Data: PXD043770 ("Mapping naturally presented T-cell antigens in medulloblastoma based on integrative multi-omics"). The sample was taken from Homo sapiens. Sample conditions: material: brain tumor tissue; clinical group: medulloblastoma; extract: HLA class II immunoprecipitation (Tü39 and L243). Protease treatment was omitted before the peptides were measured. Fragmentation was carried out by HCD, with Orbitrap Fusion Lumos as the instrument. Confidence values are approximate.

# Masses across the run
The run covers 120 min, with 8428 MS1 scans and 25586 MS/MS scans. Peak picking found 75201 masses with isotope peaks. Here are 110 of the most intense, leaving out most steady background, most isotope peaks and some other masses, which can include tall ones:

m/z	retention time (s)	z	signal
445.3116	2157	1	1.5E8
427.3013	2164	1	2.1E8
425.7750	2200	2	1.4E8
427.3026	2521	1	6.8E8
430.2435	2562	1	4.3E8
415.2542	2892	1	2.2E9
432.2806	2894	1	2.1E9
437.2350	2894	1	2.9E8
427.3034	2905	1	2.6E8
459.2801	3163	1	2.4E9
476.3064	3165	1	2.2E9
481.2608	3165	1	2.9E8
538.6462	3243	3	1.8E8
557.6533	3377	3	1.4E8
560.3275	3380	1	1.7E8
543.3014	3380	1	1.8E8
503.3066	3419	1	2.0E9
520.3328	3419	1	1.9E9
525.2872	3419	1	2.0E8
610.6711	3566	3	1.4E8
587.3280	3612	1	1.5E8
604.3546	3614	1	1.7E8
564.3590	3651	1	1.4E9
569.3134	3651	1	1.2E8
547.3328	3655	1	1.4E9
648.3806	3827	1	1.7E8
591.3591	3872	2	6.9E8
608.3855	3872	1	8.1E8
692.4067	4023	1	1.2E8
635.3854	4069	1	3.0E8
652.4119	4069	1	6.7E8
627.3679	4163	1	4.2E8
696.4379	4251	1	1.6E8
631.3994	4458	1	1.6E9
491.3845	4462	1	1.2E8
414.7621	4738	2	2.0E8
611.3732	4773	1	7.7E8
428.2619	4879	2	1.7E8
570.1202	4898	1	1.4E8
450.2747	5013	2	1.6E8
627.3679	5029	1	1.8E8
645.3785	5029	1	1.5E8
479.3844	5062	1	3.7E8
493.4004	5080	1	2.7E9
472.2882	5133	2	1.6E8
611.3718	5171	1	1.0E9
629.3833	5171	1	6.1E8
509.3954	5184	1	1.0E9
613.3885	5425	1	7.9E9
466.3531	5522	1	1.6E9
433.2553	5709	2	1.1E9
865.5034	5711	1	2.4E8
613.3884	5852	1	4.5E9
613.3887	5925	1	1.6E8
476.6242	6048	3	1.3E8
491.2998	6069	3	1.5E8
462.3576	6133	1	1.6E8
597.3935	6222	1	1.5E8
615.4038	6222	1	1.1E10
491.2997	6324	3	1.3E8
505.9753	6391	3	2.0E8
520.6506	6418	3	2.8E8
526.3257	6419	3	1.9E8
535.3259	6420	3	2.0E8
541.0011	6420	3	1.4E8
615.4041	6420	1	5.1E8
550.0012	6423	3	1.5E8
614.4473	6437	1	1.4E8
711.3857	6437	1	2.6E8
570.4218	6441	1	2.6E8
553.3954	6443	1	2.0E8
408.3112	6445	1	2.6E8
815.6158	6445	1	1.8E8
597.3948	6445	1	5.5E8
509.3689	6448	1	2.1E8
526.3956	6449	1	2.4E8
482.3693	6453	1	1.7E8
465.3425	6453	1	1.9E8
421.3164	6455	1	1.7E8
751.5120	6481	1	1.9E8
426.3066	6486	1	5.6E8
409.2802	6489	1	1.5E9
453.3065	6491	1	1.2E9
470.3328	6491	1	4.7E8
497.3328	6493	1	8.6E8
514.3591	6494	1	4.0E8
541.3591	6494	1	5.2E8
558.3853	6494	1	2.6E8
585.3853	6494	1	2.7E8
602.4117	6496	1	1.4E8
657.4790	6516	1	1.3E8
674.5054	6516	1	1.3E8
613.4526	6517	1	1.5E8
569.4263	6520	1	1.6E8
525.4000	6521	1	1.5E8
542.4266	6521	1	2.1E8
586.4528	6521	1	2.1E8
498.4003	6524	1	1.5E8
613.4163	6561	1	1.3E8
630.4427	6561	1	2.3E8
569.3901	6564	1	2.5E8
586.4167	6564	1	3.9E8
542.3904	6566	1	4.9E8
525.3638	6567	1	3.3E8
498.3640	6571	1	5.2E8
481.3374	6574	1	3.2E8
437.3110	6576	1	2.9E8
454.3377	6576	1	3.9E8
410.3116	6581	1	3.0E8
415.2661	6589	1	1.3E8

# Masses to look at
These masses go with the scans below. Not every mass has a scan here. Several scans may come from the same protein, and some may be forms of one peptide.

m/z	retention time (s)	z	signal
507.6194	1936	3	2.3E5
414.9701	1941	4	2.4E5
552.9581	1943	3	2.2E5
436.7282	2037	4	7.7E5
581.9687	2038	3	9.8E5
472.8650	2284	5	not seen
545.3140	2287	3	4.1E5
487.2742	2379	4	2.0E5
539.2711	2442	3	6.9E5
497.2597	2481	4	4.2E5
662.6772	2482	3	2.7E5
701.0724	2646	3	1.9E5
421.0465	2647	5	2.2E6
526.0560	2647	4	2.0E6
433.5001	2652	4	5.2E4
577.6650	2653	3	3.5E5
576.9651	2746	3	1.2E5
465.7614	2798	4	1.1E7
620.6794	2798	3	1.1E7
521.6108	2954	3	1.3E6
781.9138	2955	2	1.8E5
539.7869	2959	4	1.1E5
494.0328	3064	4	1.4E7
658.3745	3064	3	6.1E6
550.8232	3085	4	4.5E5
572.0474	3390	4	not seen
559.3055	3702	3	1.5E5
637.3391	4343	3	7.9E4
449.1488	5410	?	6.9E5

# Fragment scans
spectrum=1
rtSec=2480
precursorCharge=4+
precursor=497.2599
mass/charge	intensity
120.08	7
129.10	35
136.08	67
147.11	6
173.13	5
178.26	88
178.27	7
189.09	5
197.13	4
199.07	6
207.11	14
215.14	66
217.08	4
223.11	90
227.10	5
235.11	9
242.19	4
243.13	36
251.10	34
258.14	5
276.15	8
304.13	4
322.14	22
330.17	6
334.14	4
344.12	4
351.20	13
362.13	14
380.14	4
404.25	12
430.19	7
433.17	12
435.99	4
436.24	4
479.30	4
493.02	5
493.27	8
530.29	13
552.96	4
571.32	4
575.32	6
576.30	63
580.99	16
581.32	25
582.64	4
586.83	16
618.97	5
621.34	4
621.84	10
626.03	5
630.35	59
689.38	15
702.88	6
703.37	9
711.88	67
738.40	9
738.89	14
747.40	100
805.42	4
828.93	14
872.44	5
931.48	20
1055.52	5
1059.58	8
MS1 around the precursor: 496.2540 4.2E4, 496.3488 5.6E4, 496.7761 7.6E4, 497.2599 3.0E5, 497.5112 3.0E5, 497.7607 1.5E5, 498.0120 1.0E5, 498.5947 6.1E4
Rank 1: LESYAYSLKNQIGDKEK
Probability correct: 99%
What each peak is: 147.11 is y1; 276.15 is y2; 404.25 is y3; 576.30 is y5; 689.38 is y6; 931.48 is y8; 1059.58 is y9; 530.29 is y9^2+; 586.83 is y10^2+; 630.35 is y11^2+; 711.88 is y12^2+; 747.40 is y13^2+; 828.93 is y14^2+; 552.96 is y14^3+; 872.44 is y15^2+; 243.13 is b2; 330.17 is b3; 129.10 is y1-18; 258.14 is y2-18; 621.34 is y11-18^2+; 621.84 is y11-17^2+; 702.88 is y12-18^2+; 703.37 is y12-17^2+; 738.40 is y13-18^2+; 738.89 is y13-17^2+; 215.14 is a2; 189.09 is ES-28 internal; 199.07 is ES-18 internal; 207.11 is YA-28 internal; 217.08 is ES internal; 223.11 is SY-28 internal; 235.11 is YA internal; 242.19 is LK internal; 251.10 is SY internal; 304.13 is SYA-18 internal; 322.14 is SYA internal; 362.13 is ESY-18 internal; 380.14 is ESY internal; 430.19 is GDKE internal; 136.08 is Imm-Y

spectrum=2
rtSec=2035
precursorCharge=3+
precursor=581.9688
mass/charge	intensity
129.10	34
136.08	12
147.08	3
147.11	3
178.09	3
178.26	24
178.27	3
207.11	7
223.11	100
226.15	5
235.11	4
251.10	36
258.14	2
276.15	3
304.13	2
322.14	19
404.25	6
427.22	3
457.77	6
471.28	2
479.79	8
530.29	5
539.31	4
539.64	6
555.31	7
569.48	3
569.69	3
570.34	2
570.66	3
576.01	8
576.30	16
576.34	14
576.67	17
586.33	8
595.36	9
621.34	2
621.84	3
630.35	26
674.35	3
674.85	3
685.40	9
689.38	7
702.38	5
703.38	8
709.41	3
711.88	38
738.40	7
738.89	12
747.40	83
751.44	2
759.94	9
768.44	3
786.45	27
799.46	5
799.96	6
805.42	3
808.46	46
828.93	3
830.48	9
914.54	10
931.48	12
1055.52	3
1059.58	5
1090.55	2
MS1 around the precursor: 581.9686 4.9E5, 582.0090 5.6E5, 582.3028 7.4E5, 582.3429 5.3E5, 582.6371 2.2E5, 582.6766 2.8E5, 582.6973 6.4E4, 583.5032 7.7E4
Compared with scan 1, this peptide measures about 242.13 Da lighter. Shared peaks include scan 1's y6, y8, y9, y9^2+, y11^2+, y12^2+, y13^2+ and y14^2+.
Rank 1: SYAYSLKNQIGDKEK
Probability correct: 99%
What each peak is: 147.11 is y1; 276.15 is y2; 404.25 is y3; 576.30 is y5; 689.38 is y6; 931.48 is y8; 1059.58 is y9; 530.29 is y9^2+; 630.35 is y11^2+; 711.88 is y12^2+; 747.40 is y13^2+; 828.93 is y14^2+; 251.10 is b2; 322.14 is b3; 1055.52 is b9; 129.10 is y1-18; 258.14 is y2-18; 621.34 is y11-18^2+; 621.84 is y11-17^2+; 738.40 is y13-18^2+; 738.89 is y13-17^2+; 304.13 is b3-18; 223.11 is a2; 207.11 is YA-28 internal; 235.11 is YA internal; 136.08 is Imm-Y
Likely co-fragmented peptide: KPTLDFKKTVSRPVQ, charge 3, m/z 582.01; its peaks: 147.08 is y1; 226.15 is b2; 555.31 is b5; 586.33 is y5; 685.40 is y6; 702.38 is b6; 786.45 is y7; 830.48 is b7; 914.54 is y8

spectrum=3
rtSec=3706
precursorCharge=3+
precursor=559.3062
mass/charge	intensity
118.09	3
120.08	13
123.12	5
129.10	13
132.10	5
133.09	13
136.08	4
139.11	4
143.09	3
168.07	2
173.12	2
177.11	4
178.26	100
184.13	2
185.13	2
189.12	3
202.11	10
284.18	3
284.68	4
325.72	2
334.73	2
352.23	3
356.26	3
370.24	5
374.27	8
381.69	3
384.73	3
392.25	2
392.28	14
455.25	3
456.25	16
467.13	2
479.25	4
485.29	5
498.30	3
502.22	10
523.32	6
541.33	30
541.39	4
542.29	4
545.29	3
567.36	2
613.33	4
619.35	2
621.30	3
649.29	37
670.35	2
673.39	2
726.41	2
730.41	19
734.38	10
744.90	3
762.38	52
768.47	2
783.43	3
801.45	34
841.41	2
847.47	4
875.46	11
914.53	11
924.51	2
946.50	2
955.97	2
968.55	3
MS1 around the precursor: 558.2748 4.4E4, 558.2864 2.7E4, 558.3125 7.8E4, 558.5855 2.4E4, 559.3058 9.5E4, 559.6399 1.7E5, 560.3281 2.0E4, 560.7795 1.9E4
Rank 1: RSEEFLIAGKLQDGL
Probability correct: 99%
What each peak is: 132.10 is y1; 189.12 is y2; 545.29 is y5; 673.39 is y6; 730.41 is y7; 801.45 is y8; 914.53 is y9; 502.22 is b4; 649.29 is b5; 762.38 is b6; 381.69 is b6^2+; 875.46 is b7; 946.50 is b8; 783.43 is y8-18; 621.30 is a5; 734.38 is a6; 847.47 is a7; 370.24 is KLQ internal; 120.08 is Imm-F

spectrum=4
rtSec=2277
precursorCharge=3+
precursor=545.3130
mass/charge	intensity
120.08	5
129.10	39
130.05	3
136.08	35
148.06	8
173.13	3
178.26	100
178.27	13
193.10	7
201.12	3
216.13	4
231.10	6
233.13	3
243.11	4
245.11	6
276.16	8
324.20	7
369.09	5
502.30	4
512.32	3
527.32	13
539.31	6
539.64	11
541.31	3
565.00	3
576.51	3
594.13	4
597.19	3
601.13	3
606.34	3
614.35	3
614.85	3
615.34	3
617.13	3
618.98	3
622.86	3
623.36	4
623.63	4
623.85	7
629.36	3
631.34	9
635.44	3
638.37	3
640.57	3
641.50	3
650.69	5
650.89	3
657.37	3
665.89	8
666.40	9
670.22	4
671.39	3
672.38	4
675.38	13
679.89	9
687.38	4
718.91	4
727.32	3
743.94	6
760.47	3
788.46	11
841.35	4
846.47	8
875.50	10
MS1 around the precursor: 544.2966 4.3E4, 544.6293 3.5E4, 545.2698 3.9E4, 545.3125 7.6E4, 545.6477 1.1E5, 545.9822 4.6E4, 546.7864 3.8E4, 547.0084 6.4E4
Rank 1: LERLYLSKNQLKE
Probability correct: 98%
What each peak is: 148.06 is y1; 276.16 is y2; 631.34 is y5; 846.47 is y7; 512.32 is b4; 675.38 is b5; 788.46 is b6; 875.50 is b7; 502.30 is b8^2+; 623.36 is b10^2+; 679.89 is b11^2+; 743.94 is b12^2+; 130.05 is y1-18; 657.37 is b5-18; 614.35 is b10-18^2+; 671.39 is b11-17^2+; 760.47 is a6; 539.31 is prec-18^3+; 539.64 is prec-17^3+; 136.08 is Imm-Y; 614.85 is b10-18^2+ 13C

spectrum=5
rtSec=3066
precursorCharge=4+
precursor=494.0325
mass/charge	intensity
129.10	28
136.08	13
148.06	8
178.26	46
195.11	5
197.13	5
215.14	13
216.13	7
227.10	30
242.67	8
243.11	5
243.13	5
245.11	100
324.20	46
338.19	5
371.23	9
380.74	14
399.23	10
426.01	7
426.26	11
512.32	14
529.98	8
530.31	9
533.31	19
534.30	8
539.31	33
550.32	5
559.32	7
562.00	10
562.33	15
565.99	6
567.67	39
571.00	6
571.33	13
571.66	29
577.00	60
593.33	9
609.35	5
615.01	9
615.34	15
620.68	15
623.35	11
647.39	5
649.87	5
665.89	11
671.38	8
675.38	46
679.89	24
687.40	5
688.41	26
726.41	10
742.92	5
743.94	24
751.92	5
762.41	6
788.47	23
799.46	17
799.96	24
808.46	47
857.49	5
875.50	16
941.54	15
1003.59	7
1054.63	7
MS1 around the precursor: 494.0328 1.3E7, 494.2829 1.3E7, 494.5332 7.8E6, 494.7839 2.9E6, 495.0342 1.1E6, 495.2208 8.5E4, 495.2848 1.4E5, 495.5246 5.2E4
Relative to scan 4, this peptide measures about 339.18 Da heavier. Shared peaks include scan 4's b4, b5, b6, b7, b10^2+, b11^2+, b12^2+ and y1. Moved by the same mass: that scan's y2 to 615.34 (y5 here).
Rank 1: LERLYLSKNQLKELPE
Probability correct: 99%
What each peak is: 148.06 is y1; 245.11 is y2; 615.34 is y5; 593.33 is y10^2+; 649.87 is y11^2+; 620.68 is y15^3+; 243.13 is b2; 399.23 is b3; 512.32 is b4; 675.38 is b5; 338.19 is b5^2+; 788.47 is b6; 875.50 is b7; 1003.59 is b8; 559.32 is b9^2+; 623.35 is b10^2+; 679.89 is b11^2+; 743.94 is b12^2+; 808.46 is b13^2+; 539.31 is b13^3+; 577.00 is b14^3+; 609.35 is b15^3+; 227.10 is y2-18; 857.49 is b7-18; 550.32 is b9-18^2+; 671.38 is b11-17^2+; 799.46 is b13-18^2+; 215.14 is a2; 647.39 is a5; 216.13 is SK internal; 243.11 is NQ internal; 371.23 is LKE internal; 136.08 is Imm-Y; 799.96 is b13-18^2+ 13C

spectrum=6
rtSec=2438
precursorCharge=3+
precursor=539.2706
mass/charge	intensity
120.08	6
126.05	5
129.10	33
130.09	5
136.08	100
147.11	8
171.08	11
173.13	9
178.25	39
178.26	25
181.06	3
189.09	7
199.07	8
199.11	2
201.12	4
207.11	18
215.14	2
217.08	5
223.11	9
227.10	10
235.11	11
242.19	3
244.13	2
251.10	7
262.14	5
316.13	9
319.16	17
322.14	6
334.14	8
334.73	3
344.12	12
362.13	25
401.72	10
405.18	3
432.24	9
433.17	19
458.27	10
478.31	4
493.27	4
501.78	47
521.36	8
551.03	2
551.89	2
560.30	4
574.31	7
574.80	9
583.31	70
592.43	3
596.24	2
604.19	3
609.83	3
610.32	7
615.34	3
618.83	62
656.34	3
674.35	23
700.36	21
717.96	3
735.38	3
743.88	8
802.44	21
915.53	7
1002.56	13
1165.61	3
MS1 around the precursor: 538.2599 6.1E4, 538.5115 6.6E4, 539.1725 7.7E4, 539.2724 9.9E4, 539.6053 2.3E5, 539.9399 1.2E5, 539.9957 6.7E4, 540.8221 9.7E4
Against scan 1, this peptide measures about 370.22 Da lighter. Shared peaks include that scan's y1. Moved by the same mass, divided by the ion's charge: that scan's y6 to 319.16 (y3 here), y10^2+ to 401.72 (y7^2+ here).
Rank 1: ESYAYSLKNQIGDK
Probability correct: 99%
What each peak is: 147.11 is y1; 262.14 is y2; 319.16 is y3; 432.24 is y4; 560.30 is y5; 674.35 is y6; 802.44 is y7; 401.72 is y7^2+; 915.53 is y8; 458.27 is y8^2+; 1002.56 is y9; 501.78 is y9^2+; 1165.61 is y10; 583.31 is y10^2+; 618.83 is y11^2+; 700.36 is y12^2+; 743.88 is y13^2+; 217.08 is b2; 129.10 is y1-18; 130.09 is y1-17; 244.13 is y2-18; 656.34 is y6-18; 493.27 is y9-17^2+; 574.31 is y10-18^2+; 574.80 is y10-17^2+; 609.83 is y11-18^2+; 610.32 is y11-17^2+; 199.07 is b2-18; 362.13 is b3-18; 433.17 is b4-18; 596.24 is b5-18; 189.09 is a2; 173.13 is SL-28 internal; 201.12 is SL internal; 207.11 is YA-28 internal; 223.11 is SY-28 internal; 235.11 is YA internal; 242.19 is LK internal; 251.10 is SY internal; 322.14 is SYA internal; 136.08 is Imm-Y

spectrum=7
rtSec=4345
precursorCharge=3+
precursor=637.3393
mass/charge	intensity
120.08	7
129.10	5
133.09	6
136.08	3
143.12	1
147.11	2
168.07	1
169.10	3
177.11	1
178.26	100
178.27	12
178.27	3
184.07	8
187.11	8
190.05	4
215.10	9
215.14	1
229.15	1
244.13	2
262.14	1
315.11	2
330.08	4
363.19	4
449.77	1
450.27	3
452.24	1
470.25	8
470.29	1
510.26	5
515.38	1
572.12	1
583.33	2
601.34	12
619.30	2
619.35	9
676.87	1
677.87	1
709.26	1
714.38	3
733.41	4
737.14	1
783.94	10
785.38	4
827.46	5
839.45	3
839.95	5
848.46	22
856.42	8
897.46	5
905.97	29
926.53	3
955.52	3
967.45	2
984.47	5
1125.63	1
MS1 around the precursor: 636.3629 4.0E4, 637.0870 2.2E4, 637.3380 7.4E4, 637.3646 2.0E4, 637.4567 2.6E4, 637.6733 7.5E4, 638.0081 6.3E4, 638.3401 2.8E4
Rank 1: VDETLRLVQAFQFTDK
Probability correct: 99%
What each peak is: 147.11 is y1; 262.14 is y2; 363.19 is y3; 510.26 is y4; 785.38 is y6; 856.42 is y7; 984.47 is y8; 676.87 is y11^2+; 733.41 is y12^2+; 783.94 is y13^2+; 848.46 is y14^2+; 905.97 is y15^2+; 215.10 is b2; 714.38 is b6; 827.46 is b7; 926.53 is b8; 1125.63 is b10; 129.10 is y1-18; 244.13 is y2-18; 967.45 is y8-17; 839.45 is y14-18^2+; 839.95 is y14-17^2+; 897.46 is y15-17^2+; 187.11 is a2; 215.14 is TL internal; 120.08 is Imm-F

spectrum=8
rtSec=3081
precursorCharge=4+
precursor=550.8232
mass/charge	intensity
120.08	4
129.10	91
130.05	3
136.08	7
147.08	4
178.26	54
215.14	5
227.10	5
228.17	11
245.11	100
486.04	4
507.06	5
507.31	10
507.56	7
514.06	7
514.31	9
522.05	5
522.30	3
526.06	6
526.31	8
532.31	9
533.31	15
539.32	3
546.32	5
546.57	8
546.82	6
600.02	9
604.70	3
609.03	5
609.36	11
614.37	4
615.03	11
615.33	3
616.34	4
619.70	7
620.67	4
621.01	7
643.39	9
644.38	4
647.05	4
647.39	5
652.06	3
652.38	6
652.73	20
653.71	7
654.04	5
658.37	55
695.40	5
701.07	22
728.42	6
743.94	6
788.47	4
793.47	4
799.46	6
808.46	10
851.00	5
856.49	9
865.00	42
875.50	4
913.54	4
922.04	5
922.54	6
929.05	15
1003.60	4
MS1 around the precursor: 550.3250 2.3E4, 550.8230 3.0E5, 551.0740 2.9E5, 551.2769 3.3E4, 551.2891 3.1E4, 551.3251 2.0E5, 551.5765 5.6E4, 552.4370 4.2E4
Relative to scan 5, the neutral mass is about 227.16 Da heavier. Shared peaks include that scan's y2, y5 and y15^3+. Shifted by that mass, divided by the ion's charge: that scan's b11^2+ to 793.47 (b13^2+ here), b13^2+ to 922.04 (b15^2+ here), b13^3+ to 615.03 (b15^3+ here), b14^3+ to 652.73 (b16^3+ here).
Rank 1: VKLERLYLSKNQLKELPE
Probability correct: 90%
What each peak is: 245.11 is y2; 615.33 is y5; 728.42 is y6; 620.67 is y15^3+; 658.37 is y16^3+; 701.07 is y17^3+; 526.06 is y17^4+; 228.17 is b2; 793.47 is b13^2+; 922.04 is b15^2+; 615.03 is b15^3+; 652.73 is b16^3+; 130.05 is y1-18; 227.10 is y2-18; 546.32 is prec-18^4+; 546.57 is prec-17^4+; 136.08 is Imm-Y; 526.31 is y17^4+ 13C; 546.82 is prec-17^4+ 13C; 621.01 is y15^3+ 13C; 922.54 is b15^2+ 13C

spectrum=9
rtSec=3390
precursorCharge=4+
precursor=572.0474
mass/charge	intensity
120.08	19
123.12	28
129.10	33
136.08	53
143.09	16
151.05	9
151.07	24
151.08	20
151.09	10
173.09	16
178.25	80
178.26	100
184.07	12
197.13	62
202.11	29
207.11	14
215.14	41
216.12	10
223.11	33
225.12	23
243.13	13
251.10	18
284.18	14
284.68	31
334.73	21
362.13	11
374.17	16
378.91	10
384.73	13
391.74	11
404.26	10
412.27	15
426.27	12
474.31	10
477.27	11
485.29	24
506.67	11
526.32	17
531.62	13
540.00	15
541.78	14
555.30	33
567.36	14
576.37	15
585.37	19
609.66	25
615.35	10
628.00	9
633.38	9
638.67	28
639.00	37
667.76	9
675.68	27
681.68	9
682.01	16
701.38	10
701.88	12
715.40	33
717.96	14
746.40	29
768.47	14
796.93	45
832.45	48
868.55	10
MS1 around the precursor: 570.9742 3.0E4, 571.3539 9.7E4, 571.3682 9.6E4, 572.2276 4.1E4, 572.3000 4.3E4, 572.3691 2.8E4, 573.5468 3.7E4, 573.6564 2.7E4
Rank 1: ELESYAYSLKNQIGDKEKLG
Probability correct: 90%
What each peak is: 746.40 is y7; 615.35 is y11^2+; 715.40 is y13^2+; 477.27 is y13^3+; 796.93 is y14^2+; 531.62 is y14^3+; 832.45 is y15^2+; 555.30 is y15^3+; 609.66 is y16^3+; 638.67 is y17^3+; 681.68 is y18^3+; 243.13 is b2; 225.12 is b2-18; 215.14 is a2; 136.08 is Imm-Y; 639.00 is y17^3+ 13C; 682.01 is y18^3+ 13C

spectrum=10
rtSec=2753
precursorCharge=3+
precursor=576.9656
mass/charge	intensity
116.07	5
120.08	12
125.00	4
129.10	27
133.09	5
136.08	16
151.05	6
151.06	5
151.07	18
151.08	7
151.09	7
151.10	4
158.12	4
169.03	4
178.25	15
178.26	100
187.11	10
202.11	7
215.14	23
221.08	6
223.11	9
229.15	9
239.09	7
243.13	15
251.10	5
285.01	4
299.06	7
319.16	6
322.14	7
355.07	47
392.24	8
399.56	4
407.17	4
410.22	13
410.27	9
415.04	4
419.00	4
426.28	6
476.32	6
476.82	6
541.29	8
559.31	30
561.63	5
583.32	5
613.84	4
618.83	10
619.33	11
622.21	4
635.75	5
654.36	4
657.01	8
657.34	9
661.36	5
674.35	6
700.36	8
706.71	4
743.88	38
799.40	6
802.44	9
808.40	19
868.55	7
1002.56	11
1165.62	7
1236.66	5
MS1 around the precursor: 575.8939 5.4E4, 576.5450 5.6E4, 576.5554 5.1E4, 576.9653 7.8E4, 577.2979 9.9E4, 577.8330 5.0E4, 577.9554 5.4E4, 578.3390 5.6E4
Against scan 6, the neutral mass is about 113.09 Da heavier. Recurring here: that scan's y6, y7, y9, y10, y10^2+, y11^2+, y12^2+ and y13^2+.
Rank 1: LESYAYSLKNQIGDK
Probability correct: 99%
What each peak is: 319.16 is y3; 674.35 is y6; 802.44 is y7; 1002.56 is y9; 1165.62 is y10; 583.32 is y10^2+; 1236.66 is y11; 618.83 is y11^2+; 700.36 is y12^2+; 743.88 is y13^2+; 808.40 is y14^2+; 243.13 is b2; 129.10 is y1-18; 151.08 is y3-18^2+; 799.40 is y14-18^2+; 215.14 is a2; 322.14 is SYA internal; 136.08 is Imm-Y; 619.33 is y11^2+ 13C

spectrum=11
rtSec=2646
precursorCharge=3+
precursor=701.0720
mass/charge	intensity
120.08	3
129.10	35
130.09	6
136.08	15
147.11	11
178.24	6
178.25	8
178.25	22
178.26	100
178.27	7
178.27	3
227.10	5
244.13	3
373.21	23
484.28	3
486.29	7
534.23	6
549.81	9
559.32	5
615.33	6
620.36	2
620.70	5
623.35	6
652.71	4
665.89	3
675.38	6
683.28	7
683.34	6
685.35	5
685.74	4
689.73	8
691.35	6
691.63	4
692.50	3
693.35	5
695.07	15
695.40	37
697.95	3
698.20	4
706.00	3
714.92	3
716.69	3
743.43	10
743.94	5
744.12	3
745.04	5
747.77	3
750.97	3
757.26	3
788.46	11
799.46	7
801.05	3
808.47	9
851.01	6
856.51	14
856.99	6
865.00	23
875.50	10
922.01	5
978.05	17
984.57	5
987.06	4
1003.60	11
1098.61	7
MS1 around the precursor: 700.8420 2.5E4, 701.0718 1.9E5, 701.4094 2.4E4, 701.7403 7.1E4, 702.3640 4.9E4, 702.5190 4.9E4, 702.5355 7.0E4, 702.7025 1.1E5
Compared with scan 5, the neutral mass is about 128.09 Da heavier. Recurring here: scan 5's b5, b6, b7, b8, b9^2+, b10^2+, b12^2+ and b13^2+. Moved by the same mass: scan 5's y2 to 373.21 (y3 here), y5 to 743.43 (y6 here).
Rank 1: LERLYLSKNQLKELPEK
Probability correct: 99%
What each peak is: 147.11 is y1; 373.21 is y3; 486.29 is y4; 615.33 is y5; 743.43 is y6; 856.51 is y7; 984.57 is y8; 1098.61 is y9; 549.81 is y9^2+; 620.36 is y15^3+; 675.38 is b5; 788.46 is b6; 875.50 is b7; 1003.60 is b8; 559.32 is b9^2+; 623.35 is b10^2+; 743.94 is b12^2+; 808.47 is b13^2+; 865.00 is b14^2+; 978.05 is b16^2+; 129.10 is y1-18; 130.09 is y1-17; 799.46 is b13-18^2+; 695.07 is prec-18^3+; 695.40 is prec-17^3+; 227.10 is PE internal; 136.08 is Imm-Y; 620.70 is y15^3+ 13C

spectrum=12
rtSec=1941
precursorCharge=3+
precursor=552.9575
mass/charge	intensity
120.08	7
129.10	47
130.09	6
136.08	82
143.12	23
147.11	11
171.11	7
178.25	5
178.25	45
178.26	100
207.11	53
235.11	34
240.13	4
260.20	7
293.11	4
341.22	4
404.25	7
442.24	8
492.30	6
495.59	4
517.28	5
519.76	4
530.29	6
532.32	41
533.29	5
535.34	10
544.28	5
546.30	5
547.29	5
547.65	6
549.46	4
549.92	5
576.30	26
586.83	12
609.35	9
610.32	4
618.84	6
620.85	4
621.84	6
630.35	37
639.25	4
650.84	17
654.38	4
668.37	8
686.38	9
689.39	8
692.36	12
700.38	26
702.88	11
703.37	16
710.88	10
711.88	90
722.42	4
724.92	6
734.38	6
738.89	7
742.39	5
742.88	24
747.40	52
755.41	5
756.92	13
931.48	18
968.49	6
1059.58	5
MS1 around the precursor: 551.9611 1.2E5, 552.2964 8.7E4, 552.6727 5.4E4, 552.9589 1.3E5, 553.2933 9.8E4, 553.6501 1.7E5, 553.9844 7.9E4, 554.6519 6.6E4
Relative to scan 2, the neutral mass is about 87.03 Da lighter. Shared peaks include that scan's y5, y6, y8, y9, y9^2+, y11^2+, y12^2+ and y13^2+. Moved by the same mass: that scan's b3 to 235.11 (b2 here), b9 to 968.49 (b8 here).
Rank 1: YAYSLKNQIGDKEK
Probability correct: 99%
What each peak is: 147.11 is y1; 404.25 is y3; 576.30 is y5; 689.39 is y6; 931.48 is y8; 1059.58 is y9; 530.29 is y9^2+; 586.83 is y10^2+; 630.35 is y11^2+; 711.88 is y12^2+; 747.40 is y13^2+; 235.11 is b2; 968.49 is b8; 129.10 is y1-18; 130.09 is y1-17; 621.84 is y11-17^2+; 702.88 is y12-18^2+; 703.37 is y12-17^2+; 738.89 is y13-17^2+; 207.11 is a2; 143.12 is IG-28 internal; 171.11 is IG internal; 136.08 is Imm-Y

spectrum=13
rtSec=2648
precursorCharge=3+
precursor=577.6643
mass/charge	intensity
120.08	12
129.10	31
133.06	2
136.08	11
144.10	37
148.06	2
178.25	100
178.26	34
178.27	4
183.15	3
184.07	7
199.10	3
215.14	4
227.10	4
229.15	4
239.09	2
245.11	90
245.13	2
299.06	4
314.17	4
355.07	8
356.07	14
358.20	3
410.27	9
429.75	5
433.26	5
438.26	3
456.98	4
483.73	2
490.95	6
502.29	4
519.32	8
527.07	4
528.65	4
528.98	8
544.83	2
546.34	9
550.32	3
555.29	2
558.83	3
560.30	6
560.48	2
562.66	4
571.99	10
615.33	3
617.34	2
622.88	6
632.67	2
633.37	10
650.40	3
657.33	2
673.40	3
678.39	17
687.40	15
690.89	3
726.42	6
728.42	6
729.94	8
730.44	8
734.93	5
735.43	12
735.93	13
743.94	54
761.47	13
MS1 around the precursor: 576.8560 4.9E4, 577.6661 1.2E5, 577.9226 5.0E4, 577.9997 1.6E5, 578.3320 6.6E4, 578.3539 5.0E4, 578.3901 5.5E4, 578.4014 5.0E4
Relative to scan 5, this peptide measures about 242.13 Da lighter. Recurring here: scan 5's y1, y2 and y5. Moved by the same mass, divided by the ion's charge: that scan's b5 to 433.26 (b3 here), b6 to 546.34 (b4 here), b7 to 633.37 (b5 here), b8 to 761.47 (b6 here), b9^2+ to 438.26 (b7^2+ here).
Rank 1: RLYLSKNQLKELPE
Probability correct: 99%
What each peak is: 148.06 is y1; 245.11 is y2; 358.20 is y3; 615.33 is y5; 728.42 is y6; 433.26 is b3; 546.34 is b4; 633.37 is b5; 761.47 is b6; 438.26 is b7^2+; 502.29 is b8^2+; 558.83 is b9^2+; 622.88 is b10^2+; 687.40 is b11^2+; 743.94 is b12^2+; 227.10 is y2-18; 429.75 is b7-17^2+; 550.32 is b9-17^2+; 678.39 is b11-18^2+; 734.93 is b12-18^2+; 735.43 is b12-17^2+; 571.99 is prec-17^3+; 136.08 is Imm-Y

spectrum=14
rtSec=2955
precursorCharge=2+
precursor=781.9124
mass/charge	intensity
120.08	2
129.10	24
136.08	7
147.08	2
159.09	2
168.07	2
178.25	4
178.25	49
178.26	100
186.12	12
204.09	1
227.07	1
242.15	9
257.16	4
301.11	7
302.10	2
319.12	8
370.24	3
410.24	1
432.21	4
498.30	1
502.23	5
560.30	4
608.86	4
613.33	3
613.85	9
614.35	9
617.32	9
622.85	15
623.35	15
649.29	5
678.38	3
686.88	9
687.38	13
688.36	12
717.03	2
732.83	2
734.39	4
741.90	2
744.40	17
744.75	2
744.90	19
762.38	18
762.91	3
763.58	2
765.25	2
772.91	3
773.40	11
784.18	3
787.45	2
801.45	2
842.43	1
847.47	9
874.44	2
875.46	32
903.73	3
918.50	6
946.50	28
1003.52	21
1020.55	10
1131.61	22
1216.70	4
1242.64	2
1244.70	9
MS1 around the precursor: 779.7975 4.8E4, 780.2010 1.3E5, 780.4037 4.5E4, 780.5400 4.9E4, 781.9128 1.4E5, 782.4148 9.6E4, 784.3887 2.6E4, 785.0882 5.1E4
Against scan 3, this peptide measures about 113.09 Da lighter. Shared peaks include that scan's b4, b5, b6, b7 and b8. Shifted by that mass: scan 3's y5 to 432.21 (y4 here), y6 to 560.30 (y5 here), y7 to 617.32 (y6 here), y8 to 688.36 (y7 here), y9 to 801.45 (y8 here).
Rank 1: RSEEFLIAGKLQDG
Probability correct: 99%
What each peak is: 319.12 is y3; 432.21 is y4; 560.30 is y5; 617.32 is y6; 688.36 is y7; 801.45 is y8; 502.23 is b4; 649.29 is b5; 762.38 is b6; 875.46 is b7; 946.50 is b8; 1003.52 is b9; 1131.61 is b10; 1244.70 is b11; 622.85 is b11^2+; 686.88 is b12^2+; 744.40 is b13^2+; 301.11 is y3-18; 302.10 is y3-17; 613.85 is b11-18^2+; 734.39 is a6; 847.47 is a7; 918.50 is a8; 1216.70 is a11; 772.91 is prec-18^2+; 773.40 is prec-17^2+; 186.12 is GK internal; 242.15 is LQ internal; 257.16 is AGK internal; 370.24 is KLQ internal; 120.08 is Imm-F; 614.35 is b11-18^2+ 13C; 623.35 is b11^2+ 13C; 687.38 is b12^2+ 13C; 744.90 is b13^2+ 13C

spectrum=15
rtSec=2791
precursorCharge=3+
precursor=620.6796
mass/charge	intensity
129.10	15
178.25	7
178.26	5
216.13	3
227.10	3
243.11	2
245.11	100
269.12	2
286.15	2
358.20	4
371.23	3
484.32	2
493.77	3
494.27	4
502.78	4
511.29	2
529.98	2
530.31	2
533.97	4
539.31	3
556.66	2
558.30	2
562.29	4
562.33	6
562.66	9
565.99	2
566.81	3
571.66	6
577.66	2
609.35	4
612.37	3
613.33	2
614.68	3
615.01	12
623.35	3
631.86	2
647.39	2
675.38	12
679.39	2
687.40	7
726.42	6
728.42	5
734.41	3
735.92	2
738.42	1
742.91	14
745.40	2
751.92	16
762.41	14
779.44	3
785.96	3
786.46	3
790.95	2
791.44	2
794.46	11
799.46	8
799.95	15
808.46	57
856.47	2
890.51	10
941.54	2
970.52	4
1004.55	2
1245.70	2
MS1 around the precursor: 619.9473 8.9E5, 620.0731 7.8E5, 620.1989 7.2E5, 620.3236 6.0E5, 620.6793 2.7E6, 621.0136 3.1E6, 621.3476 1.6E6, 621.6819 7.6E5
Compared with scan 5, this peptide measures about 113.08 Da lighter. Shared peaks include scan 5's y2. Moved by the same mass: scan 5's b3 to 286.15 (b2 here), b5 to 562.29 (b4 here), b6 to 675.38 (b5 here), b7 to 762.41 (b6 here), b8 to 890.51 (b7 here).
Rank 1: ERLYLSKNQLKELPE
Probability correct: 99%
What each peak is: 245.11 is y2; 358.20 is y3; 728.42 is y6; 856.47 is y7; 970.52 is y8; 577.66 is y14^3+; 286.15 is b2; 562.29 is b4; 675.38 is b5; 762.41 is b6; 890.51 is b7; 1004.55 is b8; 502.78 is b8^2+; 566.81 is b9^2+; 1245.70 is b10; 623.35 is b10^2+; 687.40 is b11^2+; 751.92 is b12^2+; 808.46 is b13^2+; 227.10 is y2-18; 269.12 is b2-17; 493.77 is b8-18^2+; 494.27 is b8-17^2+; 558.30 is b9-17^2+; 742.91 is b12-18^2+; 799.46 is b13-18^2+; 799.95 is b13-17^2+; 647.39 is a5; 614.68 is prec-18^3+; 615.01 is prec-17^3+; 216.13 is SK internal; 243.11 is NQ internal; 371.23 is LKE internal

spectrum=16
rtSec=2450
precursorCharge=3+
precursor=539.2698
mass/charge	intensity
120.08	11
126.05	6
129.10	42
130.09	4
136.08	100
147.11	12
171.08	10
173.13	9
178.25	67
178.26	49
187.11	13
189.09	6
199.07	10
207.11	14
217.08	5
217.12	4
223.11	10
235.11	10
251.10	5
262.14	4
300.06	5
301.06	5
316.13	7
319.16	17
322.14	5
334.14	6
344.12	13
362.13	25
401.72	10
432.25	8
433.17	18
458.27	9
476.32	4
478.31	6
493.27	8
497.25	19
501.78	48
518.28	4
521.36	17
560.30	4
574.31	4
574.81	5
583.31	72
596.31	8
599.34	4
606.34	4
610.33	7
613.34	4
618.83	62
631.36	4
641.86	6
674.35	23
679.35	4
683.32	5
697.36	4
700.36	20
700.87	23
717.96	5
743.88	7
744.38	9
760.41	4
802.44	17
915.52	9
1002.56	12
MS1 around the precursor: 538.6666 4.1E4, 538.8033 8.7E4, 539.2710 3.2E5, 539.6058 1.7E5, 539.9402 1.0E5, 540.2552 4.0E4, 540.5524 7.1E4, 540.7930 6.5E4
Same precursor as scan 6 and at about the same time. Shared peaks include that scan's y8, y8^2+, y9, y9^2+, y10^2+, y11^2+, y12^2+ and y13^2+.
Rank 1: ESYAYSLKNQIGDK
Probability correct: 99%
What each peak is: 147.11 is y1; 262.14 is y2; 319.16 is y3; 432.25 is y4; 560.30 is y5; 674.35 is y6; 802.44 is y7; 401.72 is y7^2+; 915.52 is y8; 458.27 is y8^2+; 1002.56 is y9; 501.78 is y9^2+; 583.31 is y10^2+; 618.83 is y11^2+; 700.36 is y12^2+; 743.88 is y13^2+; 217.08 is b2; 129.10 is y1-18; 130.09 is y1-17; 493.27 is y9-17^2+; 574.31 is y10-18^2+; 574.81 is y10-17^2+; 610.33 is y11-17^2+; 199.07 is b2-18; 362.13 is b3-18; 433.17 is b4-18; 189.09 is a2; 207.11 is YA-28 internal; 223.11 is SY-28 internal; 235.11 is YA internal; 251.10 is SY internal; 322.14 is SYA internal; 136.08 is Imm-Y; 700.87 is y12^2+ 13C; 744.38 is y13^2+ 13C

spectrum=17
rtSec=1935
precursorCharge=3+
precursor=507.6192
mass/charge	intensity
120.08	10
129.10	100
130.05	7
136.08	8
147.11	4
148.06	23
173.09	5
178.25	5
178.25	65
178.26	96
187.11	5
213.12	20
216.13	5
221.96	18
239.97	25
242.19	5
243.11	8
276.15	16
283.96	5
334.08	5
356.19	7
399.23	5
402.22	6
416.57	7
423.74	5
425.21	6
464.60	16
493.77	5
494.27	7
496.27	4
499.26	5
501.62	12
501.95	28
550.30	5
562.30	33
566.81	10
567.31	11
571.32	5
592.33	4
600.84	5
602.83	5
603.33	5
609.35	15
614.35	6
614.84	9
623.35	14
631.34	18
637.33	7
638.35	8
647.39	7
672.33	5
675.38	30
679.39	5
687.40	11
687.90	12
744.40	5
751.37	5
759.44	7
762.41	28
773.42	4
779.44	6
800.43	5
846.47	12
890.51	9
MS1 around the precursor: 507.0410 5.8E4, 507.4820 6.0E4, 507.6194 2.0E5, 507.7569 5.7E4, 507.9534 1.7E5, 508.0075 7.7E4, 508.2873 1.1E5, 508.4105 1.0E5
Compared with scan 4, this peptide measures about 113.08 Da lighter. Shared peaks include that scan's y1, y2, y5 and y7. Moved by the same mass, divided by the ion's charge: scan 4's b4 to 399.23 (b3 here), b5 to 562.30 (b4 here), b6 to 675.38 (b5 here), b7 to 762.41 (b6 here), b10^2+ to 566.81 (b9^2+ here).
Rank 1: ERLYLSKNQLKE
Probability correct: 98%
What each peak is: 148.06 is y1; 276.15 is y2; 631.34 is y5; 759.44 is y6; 846.47 is y7; 423.74 is y7^2+; 464.60 is y11^3+; 399.23 is b3; 562.30 is b4; 675.38 is b5; 762.41 is b6; 890.51 is b7; 566.81 is b9^2+; 623.35 is b10^2+; 687.40 is b11^2+; 130.05 is y1-18; 609.35 is y10-18^2+; 744.40 is b6-18; 493.77 is b8-18^2+; 494.27 is b8-17^2+; 614.84 is b10-17^2+; 647.39 is a5; 501.62 is prec-18^3+; 501.95 is prec-17^3+; 356.19 is NQL internal; 136.08 is Imm-Y; 567.31 is b9^2+ 13C; 687.90 is b11^2+ 13C

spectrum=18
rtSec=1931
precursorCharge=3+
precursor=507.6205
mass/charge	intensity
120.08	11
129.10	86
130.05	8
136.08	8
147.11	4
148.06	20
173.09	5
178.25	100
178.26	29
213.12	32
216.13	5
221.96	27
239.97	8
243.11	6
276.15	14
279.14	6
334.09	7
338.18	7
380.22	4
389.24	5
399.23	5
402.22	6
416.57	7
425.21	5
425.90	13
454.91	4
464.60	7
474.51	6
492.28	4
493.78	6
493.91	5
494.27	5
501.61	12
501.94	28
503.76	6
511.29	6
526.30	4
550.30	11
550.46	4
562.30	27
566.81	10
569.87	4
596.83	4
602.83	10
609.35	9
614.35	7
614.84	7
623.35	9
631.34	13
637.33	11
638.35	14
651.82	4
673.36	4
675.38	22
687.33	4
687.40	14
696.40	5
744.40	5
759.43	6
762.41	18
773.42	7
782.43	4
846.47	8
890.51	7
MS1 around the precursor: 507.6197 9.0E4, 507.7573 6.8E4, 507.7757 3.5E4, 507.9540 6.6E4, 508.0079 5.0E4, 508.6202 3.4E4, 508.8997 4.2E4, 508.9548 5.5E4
The same precursor as scan 17 and at about the same time. Shared peaks include scan 17's b10^2+, b11^2+, y1, y2, y5, y6, y7 and y11^3+.
Rank 1: ERLYLSKNQLKE
Probability correct: 99%
What each peak is: 148.06 is y1; 276.15 is y2; 389.24 is y3; 631.34 is y5; 759.43 is y6; 380.22 is y6^2+; 846.47 is y7; 696.40 is y11^2+; 464.60 is y11^3+; 399.23 is b3; 562.30 is b4; 675.38 is b5; 762.41 is b6; 890.51 is b7; 566.81 is b9^2+; 623.35 is b10^2+; 687.40 is b11^2+; 130.05 is y1-18; 609.35 is y10-18^2+; 744.40 is b6-18; 493.78 is b8-18^2+; 494.27 is b8-17^2+; 614.35 is b10-18^2+; 614.84 is b10-17^2+; 501.61 is prec-18^3+; 501.94 is prec-17^3+; 492.28 is YLSK internal; 136.08 is Imm-Y

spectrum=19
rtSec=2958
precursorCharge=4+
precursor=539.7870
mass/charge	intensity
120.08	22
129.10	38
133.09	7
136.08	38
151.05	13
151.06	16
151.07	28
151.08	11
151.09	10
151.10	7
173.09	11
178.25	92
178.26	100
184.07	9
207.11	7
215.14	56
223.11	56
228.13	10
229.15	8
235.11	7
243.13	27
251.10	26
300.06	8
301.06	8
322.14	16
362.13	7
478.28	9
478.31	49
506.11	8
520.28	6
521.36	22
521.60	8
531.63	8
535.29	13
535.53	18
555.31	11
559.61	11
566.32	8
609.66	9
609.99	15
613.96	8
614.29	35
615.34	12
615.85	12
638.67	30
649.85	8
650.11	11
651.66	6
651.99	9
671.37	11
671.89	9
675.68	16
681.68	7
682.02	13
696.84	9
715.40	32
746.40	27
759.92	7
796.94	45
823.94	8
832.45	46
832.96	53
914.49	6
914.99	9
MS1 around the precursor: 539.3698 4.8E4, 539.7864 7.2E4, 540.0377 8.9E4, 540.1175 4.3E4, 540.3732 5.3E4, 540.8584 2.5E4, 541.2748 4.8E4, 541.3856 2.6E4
Relative to scan 9, the neutral mass is about 129.04 Da lighter. Shared peaks include scan 9's y13^2+, y14^2+, y14^3+, y15^2+, y15^3+, y16^3+, y17^3+ and y18^3+.
Rank 1: LESYAYSLKNQIGDKEKLG
Probability correct: 99%
What each peak is: 746.40 is y7; 615.34 is y11^2+; 671.89 is y12^2+; 715.40 is y13^2+; 796.94 is y14^2+; 531.63 is y14^3+; 832.45 is y15^2+; 555.31 is y15^3+; 609.66 is y16^3+; 638.67 is y17^3+; 681.68 is y18^3+; 243.13 is b2; 671.37 is y6-18; 823.94 is y15-17^2+; 215.14 is a2; 535.29 is prec-18^4+; 535.53 is prec-17^4+; 322.14 is SYA internal; 136.08 is Imm-Y; 609.99 is y16^3+ 13C; 615.85 is y11^2+ 13C; 682.02 is y18^3+ 13C; 832.96 is y15^2+ 13C

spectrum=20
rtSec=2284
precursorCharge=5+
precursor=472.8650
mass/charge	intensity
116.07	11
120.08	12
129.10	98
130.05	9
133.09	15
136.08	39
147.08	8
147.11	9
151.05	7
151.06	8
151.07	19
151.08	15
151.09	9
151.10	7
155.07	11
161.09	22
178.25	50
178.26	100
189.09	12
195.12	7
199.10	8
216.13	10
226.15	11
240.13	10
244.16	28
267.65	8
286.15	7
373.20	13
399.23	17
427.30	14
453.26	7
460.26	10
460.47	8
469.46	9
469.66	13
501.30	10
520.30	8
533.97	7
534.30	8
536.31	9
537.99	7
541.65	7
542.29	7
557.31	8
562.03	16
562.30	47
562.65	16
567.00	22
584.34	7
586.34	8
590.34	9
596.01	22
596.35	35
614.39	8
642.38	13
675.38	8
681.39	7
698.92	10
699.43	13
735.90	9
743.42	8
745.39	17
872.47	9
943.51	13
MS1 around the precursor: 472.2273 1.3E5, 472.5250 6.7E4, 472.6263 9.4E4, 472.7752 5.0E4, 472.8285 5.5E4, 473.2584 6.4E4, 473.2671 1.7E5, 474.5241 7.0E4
Compared with scan 15, the neutral mass is about 500.27 Da heavier. Shared peaks include that scan's b2, b4 and b5. Moved by the same mass: that scan's y2 to 745.39 (y6 here).
Rank 1: ERLYLSKNQLKELPEKM(ox)PK
Probability correct: 90%
What each peak is: 147.11 is y1; 244.16 is y2; 745.39 is y6; 373.20 is y6^2+; 735.90 is y12^2+; 562.65 is y14^3+; 286.15 is b2; 399.23 is b3; 562.30 is b4; 675.38 is b5; 129.10 is y1-18; 226.15 is y2-18; 584.34 is y5-64; 681.39 is y6-64; 534.30 is a4; 469.46 is prec-17^5+; 136.08 is Imm-Y; 469.66 is prec-17^5+ 13C
Likely co-fragmented peptide: TSSSKLLVKAEELEKPK, charge 4, m/z 472.52; its peaks: 189.09 is b2; 501.30 is y4; 614.39 is y5; 743.42 is y6; 872.47 is y7; 943.51 is y8

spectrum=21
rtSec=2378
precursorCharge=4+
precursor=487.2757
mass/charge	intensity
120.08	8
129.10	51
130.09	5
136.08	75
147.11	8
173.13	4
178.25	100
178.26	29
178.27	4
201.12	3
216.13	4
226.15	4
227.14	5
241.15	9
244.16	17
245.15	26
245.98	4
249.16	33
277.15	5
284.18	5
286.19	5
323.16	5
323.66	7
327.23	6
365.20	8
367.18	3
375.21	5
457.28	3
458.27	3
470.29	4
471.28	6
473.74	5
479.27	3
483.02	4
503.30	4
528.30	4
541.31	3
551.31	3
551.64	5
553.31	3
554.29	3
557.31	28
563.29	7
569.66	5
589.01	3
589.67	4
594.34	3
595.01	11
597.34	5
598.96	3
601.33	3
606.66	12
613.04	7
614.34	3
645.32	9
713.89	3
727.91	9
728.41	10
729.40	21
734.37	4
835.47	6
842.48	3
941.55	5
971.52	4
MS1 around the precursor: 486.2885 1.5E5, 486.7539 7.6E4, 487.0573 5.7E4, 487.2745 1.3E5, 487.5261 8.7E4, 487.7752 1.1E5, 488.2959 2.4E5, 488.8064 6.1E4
Rank 1: YLSKNQLKELPEKMPK
Probability correct: 99%
What each peak is: 147.11 is y1; 244.16 is y2; 375.21 is y3; 503.30 is y4; 729.40 is y6; 365.20 is y6^2+; 842.48 is y7; 971.52 is y8; 727.91 is y12^2+; 528.30 is y13^3+; 835.47 is y14^2+; 557.31 is y14^3+; 595.01 is y15^3+; 277.15 is b2; 129.10 is y1-18; 130.09 is y1-17; 226.15 is y2-18; 227.14 is y2-17; 541.31 is y9-18^2+; 249.16 is a2; 483.02 is prec-17^4+; 173.13 is LS-28 internal; 201.12 is LS internal; 216.13 is SK internal; 136.08 is Imm-Y; 728.41 is y12^2+ 13C

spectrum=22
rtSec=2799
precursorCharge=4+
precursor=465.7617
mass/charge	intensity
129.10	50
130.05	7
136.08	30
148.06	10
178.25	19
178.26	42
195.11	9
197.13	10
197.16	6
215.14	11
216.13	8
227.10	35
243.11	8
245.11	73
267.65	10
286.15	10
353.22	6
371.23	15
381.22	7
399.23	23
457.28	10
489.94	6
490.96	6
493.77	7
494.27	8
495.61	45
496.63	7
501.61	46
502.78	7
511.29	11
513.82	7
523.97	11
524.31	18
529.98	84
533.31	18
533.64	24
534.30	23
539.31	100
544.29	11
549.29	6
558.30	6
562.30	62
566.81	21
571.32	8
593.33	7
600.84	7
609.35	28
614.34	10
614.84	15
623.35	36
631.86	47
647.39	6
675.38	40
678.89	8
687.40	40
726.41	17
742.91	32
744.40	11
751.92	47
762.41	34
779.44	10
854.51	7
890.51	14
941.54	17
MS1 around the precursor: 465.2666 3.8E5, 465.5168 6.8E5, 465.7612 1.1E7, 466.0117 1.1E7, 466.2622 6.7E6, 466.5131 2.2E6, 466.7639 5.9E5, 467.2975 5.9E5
Same neutral mass as scan 15, at another charge and at about the same time. Recurring here: that scan's b6, b7, b8^2+, b9^2+, b10^2+, b11^2+, b12^2+ and y2.
Rank 1: ERLYLSKNQLKELPE
Probability correct: 99%
What each peak is: 148.06 is y1; 245.11 is y2; 593.33 is y10^2+; 286.15 is b2; 399.23 is b3; 562.30 is b4; 675.38 is b5; 762.41 is b6; 890.51 is b7; 502.78 is b8^2+; 566.81 is b9^2+; 623.35 is b10^2+; 687.40 is b11^2+; 751.92 is b12^2+; 501.61 is b12^3+; 539.31 is b13^3+; 130.05 is y1-18; 227.10 is y2-18; 381.22 is b3-18; 544.29 is b4-18; 744.40 is b6-18; 493.77 is b8-18^2+; 494.27 is b8-17^2+; 558.30 is b9-17^2+; 614.34 is b10-18^2+; 614.84 is b10-17^2+; 678.89 is b11-17^2+; 742.91 is b12-18^2+; 534.30 is a4; 647.39 is a5; 216.13 is SK internal; 243.11 is NQ internal; 353.22 is LKE-18 internal; 371.23 is LKE internal; 136.08 is Imm-Y

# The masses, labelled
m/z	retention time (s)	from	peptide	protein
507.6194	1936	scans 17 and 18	ERLYLSKNQLKE	DCN
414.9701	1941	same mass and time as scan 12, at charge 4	YAYSLKNQIGDKEK	HSPA5
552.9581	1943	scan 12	YAYSLKNQIGDKEK	HSPA5
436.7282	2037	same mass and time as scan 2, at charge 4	SYAYSLKNQIGDKEK	HSPA5
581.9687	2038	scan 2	SYAYSLKNQIGDKEK	HSPA5
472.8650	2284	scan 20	ERLYLSKNQLKELPEKM(ox)PK	DCN
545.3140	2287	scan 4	LERLYLSKNQLKE	DCN
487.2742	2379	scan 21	YLSKNQLKELPEKMPK	DCN
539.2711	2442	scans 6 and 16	ESYAYSLKNQIGDK	HSPA5
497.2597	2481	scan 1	LESYAYSLKNQIGDKEK	HSPA5
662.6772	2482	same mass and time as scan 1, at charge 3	LESYAYSLKNQIGDKEK	HSPA5
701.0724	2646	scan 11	LERLYLSKNQLKELPEK	DCN
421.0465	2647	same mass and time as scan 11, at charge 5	LERLYLSKNQLKELPEK	DCN
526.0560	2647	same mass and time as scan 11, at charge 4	LERLYLSKNQLKELPEK	DCN
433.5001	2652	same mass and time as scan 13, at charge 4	RLYLSKNQLKELPE	DCN
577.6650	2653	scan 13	RLYLSKNQLKELPE	DCN
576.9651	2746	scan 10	LESYAYSLKNQIGDK	HSPA5
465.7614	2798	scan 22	ERLYLSKNQLKELPE	DCN
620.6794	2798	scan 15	ERLYLSKNQLKELPE	DCN
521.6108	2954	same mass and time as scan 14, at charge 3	RSEEFLIAGKLQDG	TIMP1
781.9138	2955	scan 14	RSEEFLIAGKLQDG	TIMP1
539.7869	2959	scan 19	LESYAYSLKNQIGDKEKLG	HSPA5
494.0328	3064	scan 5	LERLYLSKNQLKELPE	DCN
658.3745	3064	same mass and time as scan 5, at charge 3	LERLYLSKNQLKELPE	DCN
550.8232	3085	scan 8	VKLERLYLSKNQLKELPE	DCN
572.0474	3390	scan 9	ELESYAYSLKNQIGDKEKLG	HSPA5
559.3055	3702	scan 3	RSEEFLIAGKLQDGL	TIMP1
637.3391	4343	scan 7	VDETLRLVQAFQFTDK	PRDX1
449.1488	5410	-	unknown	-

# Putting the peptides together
- Scans 1, 2, 6, 9, 10, 12, 16 and 19: 7 peptides of Endoplasmic reticulum chaperone BiP (HSPA5, P11021). These scans cover residues 564-583 of its 654 residues.
- Scans 3 and 14: 2 peptides of Metalloproteinase inhibitor 1 (TIMP1, P01033). These scans cover residues 102-116 of its 207 residues.
- Scans 4, 5, 8, 11, 13, 15, 17, 18, 20, 21 and 22: 9 peptides of Decorin (DCN, P07585). These scans cover residues 129-150 of its 359 residues.